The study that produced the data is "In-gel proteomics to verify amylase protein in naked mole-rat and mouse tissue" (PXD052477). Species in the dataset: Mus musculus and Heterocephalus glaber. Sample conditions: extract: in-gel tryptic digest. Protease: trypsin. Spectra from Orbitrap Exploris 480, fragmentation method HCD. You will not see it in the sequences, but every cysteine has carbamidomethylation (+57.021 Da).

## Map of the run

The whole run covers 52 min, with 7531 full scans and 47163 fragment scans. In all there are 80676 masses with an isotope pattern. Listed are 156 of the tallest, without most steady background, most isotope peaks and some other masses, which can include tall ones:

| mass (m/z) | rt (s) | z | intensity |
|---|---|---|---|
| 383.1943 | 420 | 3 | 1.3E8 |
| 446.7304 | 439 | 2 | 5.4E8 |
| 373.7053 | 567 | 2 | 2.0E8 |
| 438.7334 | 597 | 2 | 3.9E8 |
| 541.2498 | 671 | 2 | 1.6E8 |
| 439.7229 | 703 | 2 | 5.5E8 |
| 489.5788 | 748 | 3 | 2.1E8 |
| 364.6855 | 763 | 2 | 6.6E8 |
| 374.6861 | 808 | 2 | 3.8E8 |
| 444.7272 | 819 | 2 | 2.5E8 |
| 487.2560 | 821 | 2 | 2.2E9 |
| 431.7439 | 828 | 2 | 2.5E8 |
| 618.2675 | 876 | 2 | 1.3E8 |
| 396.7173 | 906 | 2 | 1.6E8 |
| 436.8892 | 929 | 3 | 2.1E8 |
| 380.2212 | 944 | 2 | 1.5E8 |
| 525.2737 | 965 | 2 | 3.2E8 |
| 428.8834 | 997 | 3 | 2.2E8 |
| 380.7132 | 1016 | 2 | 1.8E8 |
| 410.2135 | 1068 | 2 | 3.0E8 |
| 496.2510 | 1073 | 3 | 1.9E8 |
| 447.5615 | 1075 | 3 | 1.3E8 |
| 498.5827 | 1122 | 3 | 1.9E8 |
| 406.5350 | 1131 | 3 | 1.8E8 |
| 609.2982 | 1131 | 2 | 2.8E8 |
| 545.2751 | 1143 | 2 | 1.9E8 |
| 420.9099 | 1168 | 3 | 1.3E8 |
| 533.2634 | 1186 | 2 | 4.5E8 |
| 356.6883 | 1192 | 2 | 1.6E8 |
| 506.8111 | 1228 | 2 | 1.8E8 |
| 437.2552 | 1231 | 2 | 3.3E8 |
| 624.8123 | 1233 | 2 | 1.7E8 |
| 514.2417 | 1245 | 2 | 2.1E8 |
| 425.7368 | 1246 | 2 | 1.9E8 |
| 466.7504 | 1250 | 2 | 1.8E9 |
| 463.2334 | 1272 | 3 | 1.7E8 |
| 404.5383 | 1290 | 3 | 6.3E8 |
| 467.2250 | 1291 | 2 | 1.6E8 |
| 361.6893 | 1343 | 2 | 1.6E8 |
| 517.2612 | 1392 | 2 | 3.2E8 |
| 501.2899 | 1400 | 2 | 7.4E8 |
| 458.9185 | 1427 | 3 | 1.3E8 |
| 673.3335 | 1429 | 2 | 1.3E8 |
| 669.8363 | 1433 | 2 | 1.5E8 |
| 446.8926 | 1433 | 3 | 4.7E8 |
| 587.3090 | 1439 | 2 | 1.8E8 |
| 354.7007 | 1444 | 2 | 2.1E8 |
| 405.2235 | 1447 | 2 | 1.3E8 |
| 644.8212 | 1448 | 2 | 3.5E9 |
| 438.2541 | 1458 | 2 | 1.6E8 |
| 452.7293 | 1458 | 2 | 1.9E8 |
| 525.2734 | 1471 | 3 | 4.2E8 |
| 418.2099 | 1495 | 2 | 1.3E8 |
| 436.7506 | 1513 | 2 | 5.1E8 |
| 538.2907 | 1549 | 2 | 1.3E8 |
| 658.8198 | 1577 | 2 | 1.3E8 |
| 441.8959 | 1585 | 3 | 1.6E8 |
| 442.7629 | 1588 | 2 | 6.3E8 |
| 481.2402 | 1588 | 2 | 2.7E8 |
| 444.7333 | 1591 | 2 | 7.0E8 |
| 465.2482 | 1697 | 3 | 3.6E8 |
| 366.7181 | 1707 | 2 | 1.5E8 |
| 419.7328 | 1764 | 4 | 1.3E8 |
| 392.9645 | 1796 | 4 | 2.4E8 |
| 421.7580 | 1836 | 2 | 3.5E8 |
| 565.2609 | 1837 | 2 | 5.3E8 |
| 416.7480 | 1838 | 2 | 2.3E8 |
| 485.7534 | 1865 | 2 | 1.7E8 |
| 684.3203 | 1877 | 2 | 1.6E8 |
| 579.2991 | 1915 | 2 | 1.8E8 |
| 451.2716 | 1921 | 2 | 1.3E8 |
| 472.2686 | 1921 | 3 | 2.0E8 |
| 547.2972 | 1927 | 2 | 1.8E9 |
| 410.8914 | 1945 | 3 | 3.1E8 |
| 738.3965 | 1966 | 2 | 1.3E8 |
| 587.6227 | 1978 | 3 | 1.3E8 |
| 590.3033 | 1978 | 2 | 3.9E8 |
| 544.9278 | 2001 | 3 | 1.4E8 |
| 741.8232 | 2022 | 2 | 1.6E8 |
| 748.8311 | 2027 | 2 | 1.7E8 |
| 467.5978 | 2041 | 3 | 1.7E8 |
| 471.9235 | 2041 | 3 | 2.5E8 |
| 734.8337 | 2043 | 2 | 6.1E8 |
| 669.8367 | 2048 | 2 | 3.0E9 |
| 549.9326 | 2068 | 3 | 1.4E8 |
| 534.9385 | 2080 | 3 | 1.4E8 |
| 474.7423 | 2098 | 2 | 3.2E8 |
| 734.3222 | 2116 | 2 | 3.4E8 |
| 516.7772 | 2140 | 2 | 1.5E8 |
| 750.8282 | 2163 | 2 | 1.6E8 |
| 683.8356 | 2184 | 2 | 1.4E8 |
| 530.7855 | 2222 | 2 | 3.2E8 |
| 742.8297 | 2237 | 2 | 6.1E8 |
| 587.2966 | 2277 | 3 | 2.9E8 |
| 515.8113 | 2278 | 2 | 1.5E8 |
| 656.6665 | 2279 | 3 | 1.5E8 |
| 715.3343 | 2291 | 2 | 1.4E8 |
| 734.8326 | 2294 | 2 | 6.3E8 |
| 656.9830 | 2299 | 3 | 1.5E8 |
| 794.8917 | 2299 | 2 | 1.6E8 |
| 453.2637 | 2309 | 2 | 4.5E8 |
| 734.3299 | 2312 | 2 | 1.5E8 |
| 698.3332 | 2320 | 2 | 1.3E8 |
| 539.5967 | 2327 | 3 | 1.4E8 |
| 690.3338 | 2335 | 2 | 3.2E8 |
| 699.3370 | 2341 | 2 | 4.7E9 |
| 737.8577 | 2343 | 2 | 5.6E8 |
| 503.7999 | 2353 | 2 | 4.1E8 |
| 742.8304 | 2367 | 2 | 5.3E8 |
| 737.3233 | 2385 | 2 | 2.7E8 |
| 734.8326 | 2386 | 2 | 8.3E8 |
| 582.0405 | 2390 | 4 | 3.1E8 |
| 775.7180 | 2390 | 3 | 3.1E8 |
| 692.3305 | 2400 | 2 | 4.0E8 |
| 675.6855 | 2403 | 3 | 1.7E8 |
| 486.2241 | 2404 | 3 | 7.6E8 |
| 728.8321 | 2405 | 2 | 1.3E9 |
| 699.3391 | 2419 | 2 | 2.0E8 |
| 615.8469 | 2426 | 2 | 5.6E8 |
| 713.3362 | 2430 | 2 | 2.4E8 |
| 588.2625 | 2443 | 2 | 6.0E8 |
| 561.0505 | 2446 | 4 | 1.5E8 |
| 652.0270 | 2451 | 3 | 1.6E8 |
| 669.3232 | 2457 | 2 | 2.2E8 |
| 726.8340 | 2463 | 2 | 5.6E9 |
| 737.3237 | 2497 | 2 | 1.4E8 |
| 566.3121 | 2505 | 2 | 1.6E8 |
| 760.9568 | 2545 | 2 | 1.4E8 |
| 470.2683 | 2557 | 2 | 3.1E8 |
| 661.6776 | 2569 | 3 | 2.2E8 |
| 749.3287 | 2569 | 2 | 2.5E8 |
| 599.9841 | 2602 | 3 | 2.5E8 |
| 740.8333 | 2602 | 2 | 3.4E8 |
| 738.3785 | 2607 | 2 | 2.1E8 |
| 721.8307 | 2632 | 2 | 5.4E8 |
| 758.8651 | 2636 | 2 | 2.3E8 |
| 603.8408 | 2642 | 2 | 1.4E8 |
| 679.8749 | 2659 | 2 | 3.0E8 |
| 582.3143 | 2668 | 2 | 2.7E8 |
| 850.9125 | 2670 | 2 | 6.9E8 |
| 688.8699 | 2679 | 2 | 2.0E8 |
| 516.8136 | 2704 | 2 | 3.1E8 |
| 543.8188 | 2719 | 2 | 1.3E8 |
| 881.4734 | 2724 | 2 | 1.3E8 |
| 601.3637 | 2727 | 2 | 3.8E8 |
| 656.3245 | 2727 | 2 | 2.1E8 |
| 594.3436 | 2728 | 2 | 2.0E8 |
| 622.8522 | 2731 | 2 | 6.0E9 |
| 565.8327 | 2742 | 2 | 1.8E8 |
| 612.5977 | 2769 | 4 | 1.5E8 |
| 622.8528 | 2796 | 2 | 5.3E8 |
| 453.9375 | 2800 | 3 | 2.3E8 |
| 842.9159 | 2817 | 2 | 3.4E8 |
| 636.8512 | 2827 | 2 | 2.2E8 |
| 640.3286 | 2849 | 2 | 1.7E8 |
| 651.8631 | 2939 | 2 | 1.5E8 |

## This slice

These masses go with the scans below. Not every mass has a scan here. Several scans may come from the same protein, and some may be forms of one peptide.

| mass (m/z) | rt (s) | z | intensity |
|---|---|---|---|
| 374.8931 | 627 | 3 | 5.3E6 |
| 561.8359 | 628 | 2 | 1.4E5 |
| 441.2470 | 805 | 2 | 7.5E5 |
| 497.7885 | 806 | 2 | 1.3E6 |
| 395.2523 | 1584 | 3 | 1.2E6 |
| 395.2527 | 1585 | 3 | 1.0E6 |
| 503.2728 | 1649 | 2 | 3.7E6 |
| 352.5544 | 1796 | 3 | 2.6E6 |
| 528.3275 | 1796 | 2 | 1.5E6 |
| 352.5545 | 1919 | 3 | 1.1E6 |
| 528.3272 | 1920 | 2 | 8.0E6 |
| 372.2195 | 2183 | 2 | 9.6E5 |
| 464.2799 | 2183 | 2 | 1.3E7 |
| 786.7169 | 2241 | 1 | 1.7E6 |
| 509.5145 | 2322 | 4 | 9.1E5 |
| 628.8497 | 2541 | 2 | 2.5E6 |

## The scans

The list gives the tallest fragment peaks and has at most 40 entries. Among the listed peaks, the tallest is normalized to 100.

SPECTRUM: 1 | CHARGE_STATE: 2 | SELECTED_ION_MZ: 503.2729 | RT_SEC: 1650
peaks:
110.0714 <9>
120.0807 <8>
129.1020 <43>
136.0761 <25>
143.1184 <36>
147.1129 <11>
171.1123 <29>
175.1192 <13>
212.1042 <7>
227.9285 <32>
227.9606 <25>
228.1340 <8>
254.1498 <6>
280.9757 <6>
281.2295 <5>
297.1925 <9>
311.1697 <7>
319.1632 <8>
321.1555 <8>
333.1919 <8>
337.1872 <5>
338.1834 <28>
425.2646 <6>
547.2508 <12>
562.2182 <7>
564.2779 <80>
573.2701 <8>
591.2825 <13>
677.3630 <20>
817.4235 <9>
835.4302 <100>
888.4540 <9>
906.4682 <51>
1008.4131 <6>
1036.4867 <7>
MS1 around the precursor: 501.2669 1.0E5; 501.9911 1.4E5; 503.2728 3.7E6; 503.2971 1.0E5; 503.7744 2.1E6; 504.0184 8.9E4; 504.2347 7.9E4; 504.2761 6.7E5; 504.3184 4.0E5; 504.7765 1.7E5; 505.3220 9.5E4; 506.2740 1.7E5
Marked peaks: 175.1192 y1, 338.1834 y2, 564.2779 y4, 677.3630 y5, 835.4302 y7, 906.4682 y8, 171.1123 b2, 228.1340 b3, 321.1555 y2-NH3, 547.2508 y4-NH3, 817.4235 y7-H2O, 888.4540 y8-H2O, 311.1697 b4-H2O, 143.1184 a2, 136.0761 immonium Y
Best match: VAGTLPEYR, high, 99%

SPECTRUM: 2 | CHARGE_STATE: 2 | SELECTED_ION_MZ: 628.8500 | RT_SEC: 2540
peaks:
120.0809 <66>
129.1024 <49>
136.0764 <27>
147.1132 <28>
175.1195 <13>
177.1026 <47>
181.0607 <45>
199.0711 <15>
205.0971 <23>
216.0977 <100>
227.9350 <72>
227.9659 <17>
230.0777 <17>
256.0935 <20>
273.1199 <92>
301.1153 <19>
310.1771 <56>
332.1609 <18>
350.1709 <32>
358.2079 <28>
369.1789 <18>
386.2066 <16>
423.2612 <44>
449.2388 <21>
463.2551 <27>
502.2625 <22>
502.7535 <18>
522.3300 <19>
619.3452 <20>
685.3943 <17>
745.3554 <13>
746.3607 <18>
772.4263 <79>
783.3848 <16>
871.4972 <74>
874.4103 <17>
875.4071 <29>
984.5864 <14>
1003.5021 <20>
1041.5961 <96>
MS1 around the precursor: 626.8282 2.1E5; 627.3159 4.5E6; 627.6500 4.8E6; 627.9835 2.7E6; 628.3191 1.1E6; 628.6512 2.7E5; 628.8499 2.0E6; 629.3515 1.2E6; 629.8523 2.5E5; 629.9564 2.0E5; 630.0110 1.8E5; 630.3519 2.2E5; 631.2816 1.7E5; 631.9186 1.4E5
Marked peaks: 147.1132 y1, 310.1771 y2, 423.2612 y3, 522.3300 y4, 685.3943 y5, 772.4263 y6, 871.4972 y7, 984.5864 y8, 1041.5961 y9, 216.0977 b2, 273.1199 b3, 386.2066 b4, 129.1024 y1-H2O, 199.0711 b2-NH3, 256.0935 b3-NH3, 369.1789 b4-NH3, 358.2079 a4, 332.1609 int. VSY-H2O, 350.1709 int. VSY, 449.2388 int. VSYV, 463.2551 int. LVSY, 136.0764 immonium Y
Best match: SQGLVSYVIYK, high, 99%

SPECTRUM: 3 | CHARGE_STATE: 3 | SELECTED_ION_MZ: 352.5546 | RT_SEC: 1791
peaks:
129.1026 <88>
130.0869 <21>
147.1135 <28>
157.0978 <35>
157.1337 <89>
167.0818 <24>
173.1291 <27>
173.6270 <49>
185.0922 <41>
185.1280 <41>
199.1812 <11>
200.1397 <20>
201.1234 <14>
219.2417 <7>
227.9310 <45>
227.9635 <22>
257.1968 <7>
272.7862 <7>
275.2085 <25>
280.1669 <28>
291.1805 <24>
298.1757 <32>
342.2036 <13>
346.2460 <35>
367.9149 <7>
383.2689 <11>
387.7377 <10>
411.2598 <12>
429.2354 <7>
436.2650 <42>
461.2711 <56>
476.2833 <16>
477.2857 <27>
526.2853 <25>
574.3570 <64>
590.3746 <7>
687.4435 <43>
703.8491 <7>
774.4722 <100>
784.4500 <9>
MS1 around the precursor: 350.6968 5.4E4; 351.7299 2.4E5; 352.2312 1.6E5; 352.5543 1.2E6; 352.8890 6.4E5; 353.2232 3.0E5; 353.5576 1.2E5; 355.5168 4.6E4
Marked peaks: 147.1135 y1, 275.2085 y2, 346.2460 y3, 173.6270 y3++, 461.2711 y4, 574.3570 y5, 687.4435 y6, 774.4722 y7, 387.7377 y7++, 436.2650 y8++, 291.1805 y8+++, 185.1280 b2, 129.1026 y1-H2O, 130.0869 y1-NH3, 257.1968 y2-H2O, 157.1337 a2, 157.0978 int. PS-CO, 167.0818 int. PS-H2O, 173.1291 int. SL-CO, 185.0922 int. PS, 200.1397 int. AK, 201.1234 int. SL, 280.1669 int. PSL-H2O, 298.1757 int. PSL, 342.2036 int. LLD, 411.2598 int. PSLL, 429.2354 int. SLLD, 526.2853 int. PSLLD
Best match: LAPSLLDAKK, high, 99%

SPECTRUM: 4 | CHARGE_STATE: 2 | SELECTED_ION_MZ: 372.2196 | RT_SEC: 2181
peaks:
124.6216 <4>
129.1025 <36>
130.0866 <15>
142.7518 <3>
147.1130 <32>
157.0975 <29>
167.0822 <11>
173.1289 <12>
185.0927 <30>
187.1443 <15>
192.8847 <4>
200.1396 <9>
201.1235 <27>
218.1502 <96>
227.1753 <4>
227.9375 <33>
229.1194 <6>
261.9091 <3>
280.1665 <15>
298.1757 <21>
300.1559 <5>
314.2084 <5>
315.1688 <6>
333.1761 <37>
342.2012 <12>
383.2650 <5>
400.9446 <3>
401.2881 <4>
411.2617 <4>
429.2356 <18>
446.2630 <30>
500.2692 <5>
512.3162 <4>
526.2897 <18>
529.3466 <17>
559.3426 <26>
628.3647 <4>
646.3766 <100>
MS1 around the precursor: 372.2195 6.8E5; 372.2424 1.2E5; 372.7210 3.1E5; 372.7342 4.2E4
Marked peaks: 147.1130 y1, 218.1502 y2, 333.1761 y3, 446.2630 y4, 559.3426 y5, 646.3766 y6, 185.0927 b2, 298.1757 b3, 411.2617 b4, 526.2897 b5, 129.1025 y1-H2O, 130.0866 y1-NH3, 200.1396 y2-H2O, 201.1235 y2-NH3, 315.1688 y3-H2O, 429.2356 y4-NH3, 628.3647 y6-H2O, 167.0822 b2-H2O, 280.1665 b3-H2O, 157.0975 a2, 383.2650 a4, 227.1753 int. LL, 229.1194 int. LD, 300.1559 int. LDA, 314.2084 int. SLL, 342.2012 int. LLD
Best match: PSLLDAK, high, 99%

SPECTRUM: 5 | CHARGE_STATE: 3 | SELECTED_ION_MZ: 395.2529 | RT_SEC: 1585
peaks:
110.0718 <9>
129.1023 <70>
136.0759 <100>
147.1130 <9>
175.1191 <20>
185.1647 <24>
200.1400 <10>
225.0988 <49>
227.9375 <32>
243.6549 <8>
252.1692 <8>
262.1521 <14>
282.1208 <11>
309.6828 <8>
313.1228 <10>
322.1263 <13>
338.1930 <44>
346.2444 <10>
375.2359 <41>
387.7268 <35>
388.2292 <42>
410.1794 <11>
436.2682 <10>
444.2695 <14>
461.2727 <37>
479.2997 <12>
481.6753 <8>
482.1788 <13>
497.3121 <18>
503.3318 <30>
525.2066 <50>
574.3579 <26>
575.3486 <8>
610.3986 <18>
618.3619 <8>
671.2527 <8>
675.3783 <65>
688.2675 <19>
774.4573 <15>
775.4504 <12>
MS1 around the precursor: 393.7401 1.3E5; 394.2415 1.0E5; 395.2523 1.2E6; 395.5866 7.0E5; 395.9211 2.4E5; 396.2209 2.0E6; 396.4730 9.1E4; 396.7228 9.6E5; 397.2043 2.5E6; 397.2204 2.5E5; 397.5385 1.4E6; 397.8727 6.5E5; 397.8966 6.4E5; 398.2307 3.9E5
Relative to scan 3, the neutral mass is about 128.09 Da heavier. Recurring here: that scan's y1, y3, y4, y5 and y8++.
Marked peaks: 147.1130 y1, 346.2444 y3, 461.2727 y4, 574.3579 y5, 436.2682 y8++, 497.3121 b5, 610.3986 b6, 129.1023 y1-H2O, 479.2997 b5-H2O
Best match: KLAPSLLDAKK, high, 99%

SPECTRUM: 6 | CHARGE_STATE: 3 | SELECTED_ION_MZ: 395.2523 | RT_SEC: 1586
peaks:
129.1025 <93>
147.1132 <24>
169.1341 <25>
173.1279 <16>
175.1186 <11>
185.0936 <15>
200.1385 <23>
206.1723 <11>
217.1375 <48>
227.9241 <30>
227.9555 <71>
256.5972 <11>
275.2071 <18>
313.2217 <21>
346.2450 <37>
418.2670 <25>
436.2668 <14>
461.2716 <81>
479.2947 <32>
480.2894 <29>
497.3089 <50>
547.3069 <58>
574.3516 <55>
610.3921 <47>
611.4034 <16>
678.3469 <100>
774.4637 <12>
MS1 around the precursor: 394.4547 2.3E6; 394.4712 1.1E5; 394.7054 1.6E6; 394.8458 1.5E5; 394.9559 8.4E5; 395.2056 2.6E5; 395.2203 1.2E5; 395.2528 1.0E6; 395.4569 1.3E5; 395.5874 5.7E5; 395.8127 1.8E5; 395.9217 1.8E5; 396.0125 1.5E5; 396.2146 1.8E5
The same precursor as scan 5 and at about the same time. Shared peaks include scan 5's b5, b6, y1, y3, y4, y5 and y8++.
Marked peaks: 147.1132 y1, 275.2071 y2, 346.2450 y3, 461.2716 y4, 574.3516 y5, 774.4637 y7, 436.2668 y8++, 313.2217 b3, 497.3089 b5, 610.3921 b6, 129.1025 y1-H2O, 479.2947 b5-H2O, 185.0936 int. PS, 200.1385 int. AK
Best match: KLAPSLLDAKK, high, 99%

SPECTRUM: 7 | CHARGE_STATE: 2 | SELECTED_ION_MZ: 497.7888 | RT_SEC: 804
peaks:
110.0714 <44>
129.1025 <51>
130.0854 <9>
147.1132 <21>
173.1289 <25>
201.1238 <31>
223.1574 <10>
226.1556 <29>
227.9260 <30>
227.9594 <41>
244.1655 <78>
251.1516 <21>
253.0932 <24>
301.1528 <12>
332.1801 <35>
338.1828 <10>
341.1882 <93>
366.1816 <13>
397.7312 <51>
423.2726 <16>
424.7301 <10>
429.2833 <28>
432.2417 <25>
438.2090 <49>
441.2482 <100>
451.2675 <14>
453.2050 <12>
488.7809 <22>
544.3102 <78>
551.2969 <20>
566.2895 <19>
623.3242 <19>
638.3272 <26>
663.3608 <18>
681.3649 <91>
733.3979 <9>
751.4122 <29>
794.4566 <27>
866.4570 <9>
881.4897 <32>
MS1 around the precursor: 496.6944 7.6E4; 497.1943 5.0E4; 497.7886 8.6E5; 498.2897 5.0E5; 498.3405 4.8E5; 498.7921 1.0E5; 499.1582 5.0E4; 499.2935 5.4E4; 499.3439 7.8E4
Marked peaks: 147.1132 y1, 244.1655 y2, 429.2833 y4, 544.3102 y5, 681.3649 y6, 341.1882 y6++, 794.4566 y7, 397.7312 y7++, 881.4897 y8, 441.2482 y8++, 201.1238 b2, 451.2675 b4, 566.2895 b5, 623.3242 b6, 751.4122 b7, 424.7301 b8++, 129.1025 y1-H2O, 130.0854 y1-NH3, 226.1556 y2-H2O, 663.3608 y6-H2O, 332.1801 y6-H2O++, 432.2417 y8-H2O++, 733.3979 b7-H2O, 173.1289 a2, 423.2726 a4, 488.7809 precursor-H2O++, 223.1574 int. LH-CO, 251.1516 int. LH, 253.0932 int. HD, 301.1528 int. DGK, 338.1828 int. SLH, 438.2090 int. HDGK, 110.0714 immonium H
Best match: LSLHDGKPK, high, 99%

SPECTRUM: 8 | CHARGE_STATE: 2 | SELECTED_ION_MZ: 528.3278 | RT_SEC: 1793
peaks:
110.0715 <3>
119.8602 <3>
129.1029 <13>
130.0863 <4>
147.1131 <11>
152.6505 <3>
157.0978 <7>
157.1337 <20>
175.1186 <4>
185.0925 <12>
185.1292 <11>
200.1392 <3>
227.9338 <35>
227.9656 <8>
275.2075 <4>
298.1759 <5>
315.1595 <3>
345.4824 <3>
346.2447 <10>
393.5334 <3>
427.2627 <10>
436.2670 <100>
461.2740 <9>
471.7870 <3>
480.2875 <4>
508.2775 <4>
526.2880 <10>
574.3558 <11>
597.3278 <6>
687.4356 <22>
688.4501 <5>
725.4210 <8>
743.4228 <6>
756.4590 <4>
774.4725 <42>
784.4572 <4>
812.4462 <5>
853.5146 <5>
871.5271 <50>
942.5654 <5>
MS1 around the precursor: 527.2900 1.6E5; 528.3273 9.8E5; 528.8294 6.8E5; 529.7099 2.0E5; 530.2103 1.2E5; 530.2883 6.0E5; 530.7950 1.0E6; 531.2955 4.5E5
The same neutral mass as scan 3, in a different charge state and at about the same time. Shared peaks include that scan's y1, y2, y3, y4, y5, y6, y7 and y8++.
Marked peaks: 147.1131 y1, 275.2075 y2, 346.2447 y3, 461.2740 y4, 574.3558 y5, 687.4356 y6, 774.4725 y7, 871.5271 y8, 436.2670 y8++, 942.5654 y9, 471.7870 y9++, 185.1292 b2, 129.1029 y1-H2O, 130.0863 y1-NH3, 756.4590 y7-H2O, 853.5146 y8-H2O, 427.2627 y8-H2O++, 157.1337 a2, 157.0978 int. PS-CO, 185.0925 int. PS, 200.1392 int. AK, 298.1759 int. PSL, 526.2880 int. PSLLD, 597.3278 int. PSLLDA
Best match: LAPSLLDAKK, high, 99%

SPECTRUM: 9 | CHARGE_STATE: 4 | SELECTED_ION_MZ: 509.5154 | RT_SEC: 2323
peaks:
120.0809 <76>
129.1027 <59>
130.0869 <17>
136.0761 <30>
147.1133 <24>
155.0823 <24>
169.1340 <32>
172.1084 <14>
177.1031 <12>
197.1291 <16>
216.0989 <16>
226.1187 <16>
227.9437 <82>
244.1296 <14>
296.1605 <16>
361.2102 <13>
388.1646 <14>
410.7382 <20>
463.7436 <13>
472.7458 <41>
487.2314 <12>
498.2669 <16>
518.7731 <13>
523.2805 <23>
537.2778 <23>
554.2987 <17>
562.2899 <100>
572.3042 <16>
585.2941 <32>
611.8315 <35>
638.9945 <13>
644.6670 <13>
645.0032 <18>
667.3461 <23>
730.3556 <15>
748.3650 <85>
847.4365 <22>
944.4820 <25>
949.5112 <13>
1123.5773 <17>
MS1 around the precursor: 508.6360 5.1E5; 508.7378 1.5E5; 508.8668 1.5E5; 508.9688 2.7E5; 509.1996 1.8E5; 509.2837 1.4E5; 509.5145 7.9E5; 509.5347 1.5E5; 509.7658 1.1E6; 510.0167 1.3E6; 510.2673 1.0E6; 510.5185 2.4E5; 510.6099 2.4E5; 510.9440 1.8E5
Marked peaks: 147.1133 y1, 361.2102 y3, 498.2669 y4, 585.2941 y5, 748.3650 y6, 847.4365 y7, 944.4820 b9, 472.7458 b9++, 129.1027 y1-H2O, 130.0869 y1-NH3, 244.1296 y2-H2O, 730.3556 y6-H2O, 296.1605 b3-NH3, 463.7436 b9-H2O++, 537.2778 b10-H2O++, 172.1084 a2, 169.1340 int. PV-CO, 197.1291 int. PV, 388.1646 int. YSH, 487.2314 int. VYSH, 120.0809 immonium F, 136.0761 immonium Y
Best match: QALAM[+15.9949]DKLGFPVYSHVDK, fairly high, 90%

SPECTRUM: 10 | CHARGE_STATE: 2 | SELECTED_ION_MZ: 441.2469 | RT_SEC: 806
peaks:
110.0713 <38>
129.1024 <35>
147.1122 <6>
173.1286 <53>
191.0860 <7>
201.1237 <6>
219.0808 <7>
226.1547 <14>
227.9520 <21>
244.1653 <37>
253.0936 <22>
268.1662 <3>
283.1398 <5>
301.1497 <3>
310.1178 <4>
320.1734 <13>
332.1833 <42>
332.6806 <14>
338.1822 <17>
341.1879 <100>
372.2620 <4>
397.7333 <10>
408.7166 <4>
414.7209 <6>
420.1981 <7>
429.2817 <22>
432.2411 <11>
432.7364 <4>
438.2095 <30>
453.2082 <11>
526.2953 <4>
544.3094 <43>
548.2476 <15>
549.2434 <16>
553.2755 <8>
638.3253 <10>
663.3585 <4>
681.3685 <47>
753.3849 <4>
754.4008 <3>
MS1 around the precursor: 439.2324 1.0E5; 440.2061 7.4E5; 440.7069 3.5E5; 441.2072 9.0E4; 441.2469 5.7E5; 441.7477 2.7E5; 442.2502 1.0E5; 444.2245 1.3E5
Against scan 7, this peptide measures about 113.08 Da lighter. The two peak together, so the shorter may have broken off the longer in the ion source. Shared peaks include scan 7's y1, y2, y4, y5, y6, y6++ and y7++. Shifted by that mass: scan 7's b4 to 338.1822 (b3 here), b5 to 453.2082 (b4 here), b7 to 638.3253 (b6 here).
Marked peaks: 147.1122 y1, 244.1653 y2, 372.2620 y3, 429.2817 y4, 544.3094 y5, 681.3685 y6, 341.1879 y6++, 397.7333 y7++, 201.1237 b2, 338.1822 b3, 453.2082 b4, 638.3253 b6, 129.1024 y1-H2O, 226.1547 y2-H2O, 526.2953 y5-H2O, 663.3585 y6-H2O, 332.1833 y6-H2O++, 320.1734 b3-H2O, 173.1286 a2, 432.2411 precursor-H2O++, 432.7364 precursor-NH3++, 253.0936 int. HD, 301.1497 int. DGK, 438.2095 int. HDGK, 110.0713 immonium H
Best match: SLHDGKPK, high, 99%

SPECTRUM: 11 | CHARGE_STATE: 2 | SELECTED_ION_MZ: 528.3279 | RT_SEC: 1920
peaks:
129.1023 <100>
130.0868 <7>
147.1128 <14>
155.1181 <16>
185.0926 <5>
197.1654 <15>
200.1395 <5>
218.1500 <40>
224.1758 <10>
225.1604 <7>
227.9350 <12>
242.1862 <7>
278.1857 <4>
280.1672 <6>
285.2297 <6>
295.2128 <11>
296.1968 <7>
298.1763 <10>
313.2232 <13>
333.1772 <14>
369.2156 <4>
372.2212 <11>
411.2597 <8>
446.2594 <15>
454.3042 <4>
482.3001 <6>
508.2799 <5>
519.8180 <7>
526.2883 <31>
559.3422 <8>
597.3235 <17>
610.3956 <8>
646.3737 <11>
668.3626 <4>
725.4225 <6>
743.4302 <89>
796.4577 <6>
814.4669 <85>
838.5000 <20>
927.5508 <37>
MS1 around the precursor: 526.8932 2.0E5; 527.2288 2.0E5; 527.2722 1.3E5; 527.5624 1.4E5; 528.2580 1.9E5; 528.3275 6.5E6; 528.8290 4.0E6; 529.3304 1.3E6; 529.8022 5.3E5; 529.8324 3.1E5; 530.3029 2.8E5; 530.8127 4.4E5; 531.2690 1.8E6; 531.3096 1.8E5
Relative to scan 6, this peptide measures about 128.09 Da lighter. Shared peaks include that scan's b3, b6 and y1. Moved by the same mass, divided by the ion's charge: scan 6's y3 to 218.1500 (y2 here), y4 to 333.1772 (y3 here), y5 to 446.2594 (y4 here), y7 to 646.3737 (y6 here), y8++ to 372.2212 (y7++ here).
Marked peaks: 147.1128 y1, 218.1500 y2, 333.1772 y3, 446.2594 y4, 559.3422 y5, 646.3737 y6, 743.4302 y7, 372.2212 y7++, 814.4669 y8, 927.5508 y9, 242.1862 b2, 313.2232 b3, 610.3956 b6, 838.5000 b8, 129.1023 y1-H2O, 130.0868 y1-NH3, 200.1395 y2-H2O, 725.4225 y7-H2O, 796.4577 y8-H2O, 224.1758 b2-H2O, 225.1604 b2-NH3, 295.2128 b3-H2O, 296.1968 b3-NH3, 285.2297 a3, 519.8180 precursor-NH3++, 185.0926 int. PS, 280.1672 int. PSL-H2O, 298.1763 int. PSL, 369.2156 int. LAPS, 411.2597 int. PSLL, 526.2883 int. PSLLD, 597.3235 int. PSLLDA
Best match: KLAPSLLDAK, high, 99%

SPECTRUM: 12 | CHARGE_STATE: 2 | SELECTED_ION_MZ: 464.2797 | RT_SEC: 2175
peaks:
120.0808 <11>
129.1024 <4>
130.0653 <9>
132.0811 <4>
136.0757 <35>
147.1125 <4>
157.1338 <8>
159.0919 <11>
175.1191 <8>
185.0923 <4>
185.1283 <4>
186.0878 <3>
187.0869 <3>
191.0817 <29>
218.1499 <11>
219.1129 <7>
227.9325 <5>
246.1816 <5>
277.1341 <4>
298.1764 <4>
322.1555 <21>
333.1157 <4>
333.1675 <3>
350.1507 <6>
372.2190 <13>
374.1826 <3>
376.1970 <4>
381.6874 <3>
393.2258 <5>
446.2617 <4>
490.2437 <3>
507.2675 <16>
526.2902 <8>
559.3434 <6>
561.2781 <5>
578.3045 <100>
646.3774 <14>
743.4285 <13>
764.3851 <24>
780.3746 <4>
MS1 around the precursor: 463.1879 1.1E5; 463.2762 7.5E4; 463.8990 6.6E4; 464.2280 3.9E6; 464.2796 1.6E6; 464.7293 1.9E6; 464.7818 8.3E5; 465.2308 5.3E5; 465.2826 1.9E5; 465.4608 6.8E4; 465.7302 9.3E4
Against scan 8, the neutral mass is about 128.10 Da lighter. Shared peaks include scan 8's b2 and y1. Moved by the same mass: scan 8's y3 to 218.1499 (y2 here), y5 to 446.2617 (y4 here), y6 to 559.3434 (y5 here), y7 to 646.3774 (y6 here), y8 to 743.4285 (y7 here).
Marked peaks: 147.1125 y1, 218.1499 y2, 446.2617 y4, 559.3434 y5, 646.3774 y6, 743.4285 y7, 372.2190 y7++, 185.1283 b2, 129.1024 y1-H2O, 157.1338 a2
Best match: LAPSLLDAK, fairly high, 95%
Further peaks fit a co-eluting peptide: YWANFAR/2 at m/z 464.23, with 175.1191 y1, 350.1507 b2, 393.2258 y3, 507.2675 y4, 578.3045 y5, 764.3851 y6

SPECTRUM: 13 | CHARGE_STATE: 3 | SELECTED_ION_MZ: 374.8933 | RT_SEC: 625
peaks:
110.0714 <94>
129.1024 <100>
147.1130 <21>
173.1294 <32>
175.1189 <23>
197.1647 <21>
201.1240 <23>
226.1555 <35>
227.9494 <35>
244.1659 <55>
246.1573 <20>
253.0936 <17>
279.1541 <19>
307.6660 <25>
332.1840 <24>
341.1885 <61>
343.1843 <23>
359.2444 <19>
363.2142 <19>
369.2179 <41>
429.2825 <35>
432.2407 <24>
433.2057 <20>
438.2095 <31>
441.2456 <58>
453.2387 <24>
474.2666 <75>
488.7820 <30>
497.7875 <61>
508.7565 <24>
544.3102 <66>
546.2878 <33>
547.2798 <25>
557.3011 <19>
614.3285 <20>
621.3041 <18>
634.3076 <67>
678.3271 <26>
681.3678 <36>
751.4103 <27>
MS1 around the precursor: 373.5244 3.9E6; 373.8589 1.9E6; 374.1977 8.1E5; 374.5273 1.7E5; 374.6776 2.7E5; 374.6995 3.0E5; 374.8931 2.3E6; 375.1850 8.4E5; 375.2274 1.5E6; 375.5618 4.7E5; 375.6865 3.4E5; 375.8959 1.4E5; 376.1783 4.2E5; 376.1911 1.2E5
Against scan 7, the neutral mass is about 128.10 Da heavier. Shared peaks include scan 7's y1, y2, y4, y5, y6, y6++ and y8++. Shifted by that mass, divided by the ion's charge: that scan's b6 to 751.4103 (b7 here), b8++ to 488.7820 (b9++ here).
Marked peaks: 147.1130 y1, 244.1659 y2, 429.2825 y4, 544.3102 y5, 681.3678 y6, 341.1885 y6++, 441.2456 y8++, 497.7875 y9++, 751.4103 b7, 488.7820 b9++, 129.1024 y1-H2O, 226.1555 y2-H2O, 332.1840 y6-H2O++, 432.2407 y8-H2O++, 369.2179 precursor-NH3+++, 173.1294 int. LS-CO, 201.1240 int. LS, 253.0936 int. HD, 438.2095 int. HDGK, 110.0714 immonium H
Best match: KLSLHDGKPK, high, 99%

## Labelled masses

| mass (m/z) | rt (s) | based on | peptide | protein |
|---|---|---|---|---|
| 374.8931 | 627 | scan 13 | KLSLHDGKPK | Glycine N-acyltransferase-like protein (G5AP41) |
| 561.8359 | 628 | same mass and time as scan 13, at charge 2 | KLSLHDGKPK | Glycine N-acyltransferase-like protein (G5AP41) |
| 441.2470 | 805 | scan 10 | SLHDGKPK | Glycine N-acyltransferase-like protein (G5AP41) |
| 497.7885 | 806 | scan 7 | LSLHDGKPK | Glycine N-acyltransferase-like protein (G5AP41) |
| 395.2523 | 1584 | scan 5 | KLAPSLLDAKK | Glycine N-acyltransferase-like protein (G5AP41) |
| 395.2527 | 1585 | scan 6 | KLAPSLLDAKK | Glycine N-acyltransferase-like protein (G5AP41) |
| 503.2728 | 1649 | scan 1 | VAGTLPEYR | Glycine N-acyltransferase-like protein (G5AP41) |
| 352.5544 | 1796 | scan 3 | LAPSLLDAKK | Glycine N-acyltransferase-like protein (G5AP41) |
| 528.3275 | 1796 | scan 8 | LAPSLLDAKK | Glycine N-acyltransferase-like protein (G5AP41) |
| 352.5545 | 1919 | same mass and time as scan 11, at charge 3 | KLAPSLLDAK | Glycine N-acyltransferase-like protein (G5AP41) |
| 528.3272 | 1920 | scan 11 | KLAPSLLDAK | Glycine N-acyltransferase-like protein (G5AP41) |
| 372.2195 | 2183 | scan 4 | PSLLDAK | Glycine N-acyltransferase-like protein (G5AP41) |
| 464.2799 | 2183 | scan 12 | LAPSLLDAK | Glycine N-acyltransferase-like protein (G5AP41) |
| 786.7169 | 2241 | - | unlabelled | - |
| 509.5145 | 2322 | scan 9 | QALAM[+15.9949]DKLGFPVYSHVDK | Glycine N-acyltransferase-like protein (G5AP41) |
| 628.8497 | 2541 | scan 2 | SQGLVSYVIYK | Glycine N-acyltransferase-like protein (G5AP41) |

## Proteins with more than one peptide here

- Scans 1, 2, 3, 4, 5, 6, 7, 8, 9, 10, 11, 12 and 13: 11 peptides of Glycine N-acyltransferase-like protein (LOC101711412, G5AP41, Heterocephalus glaber). These scans cover residues 141-160 and 229-266 of its 295 residues.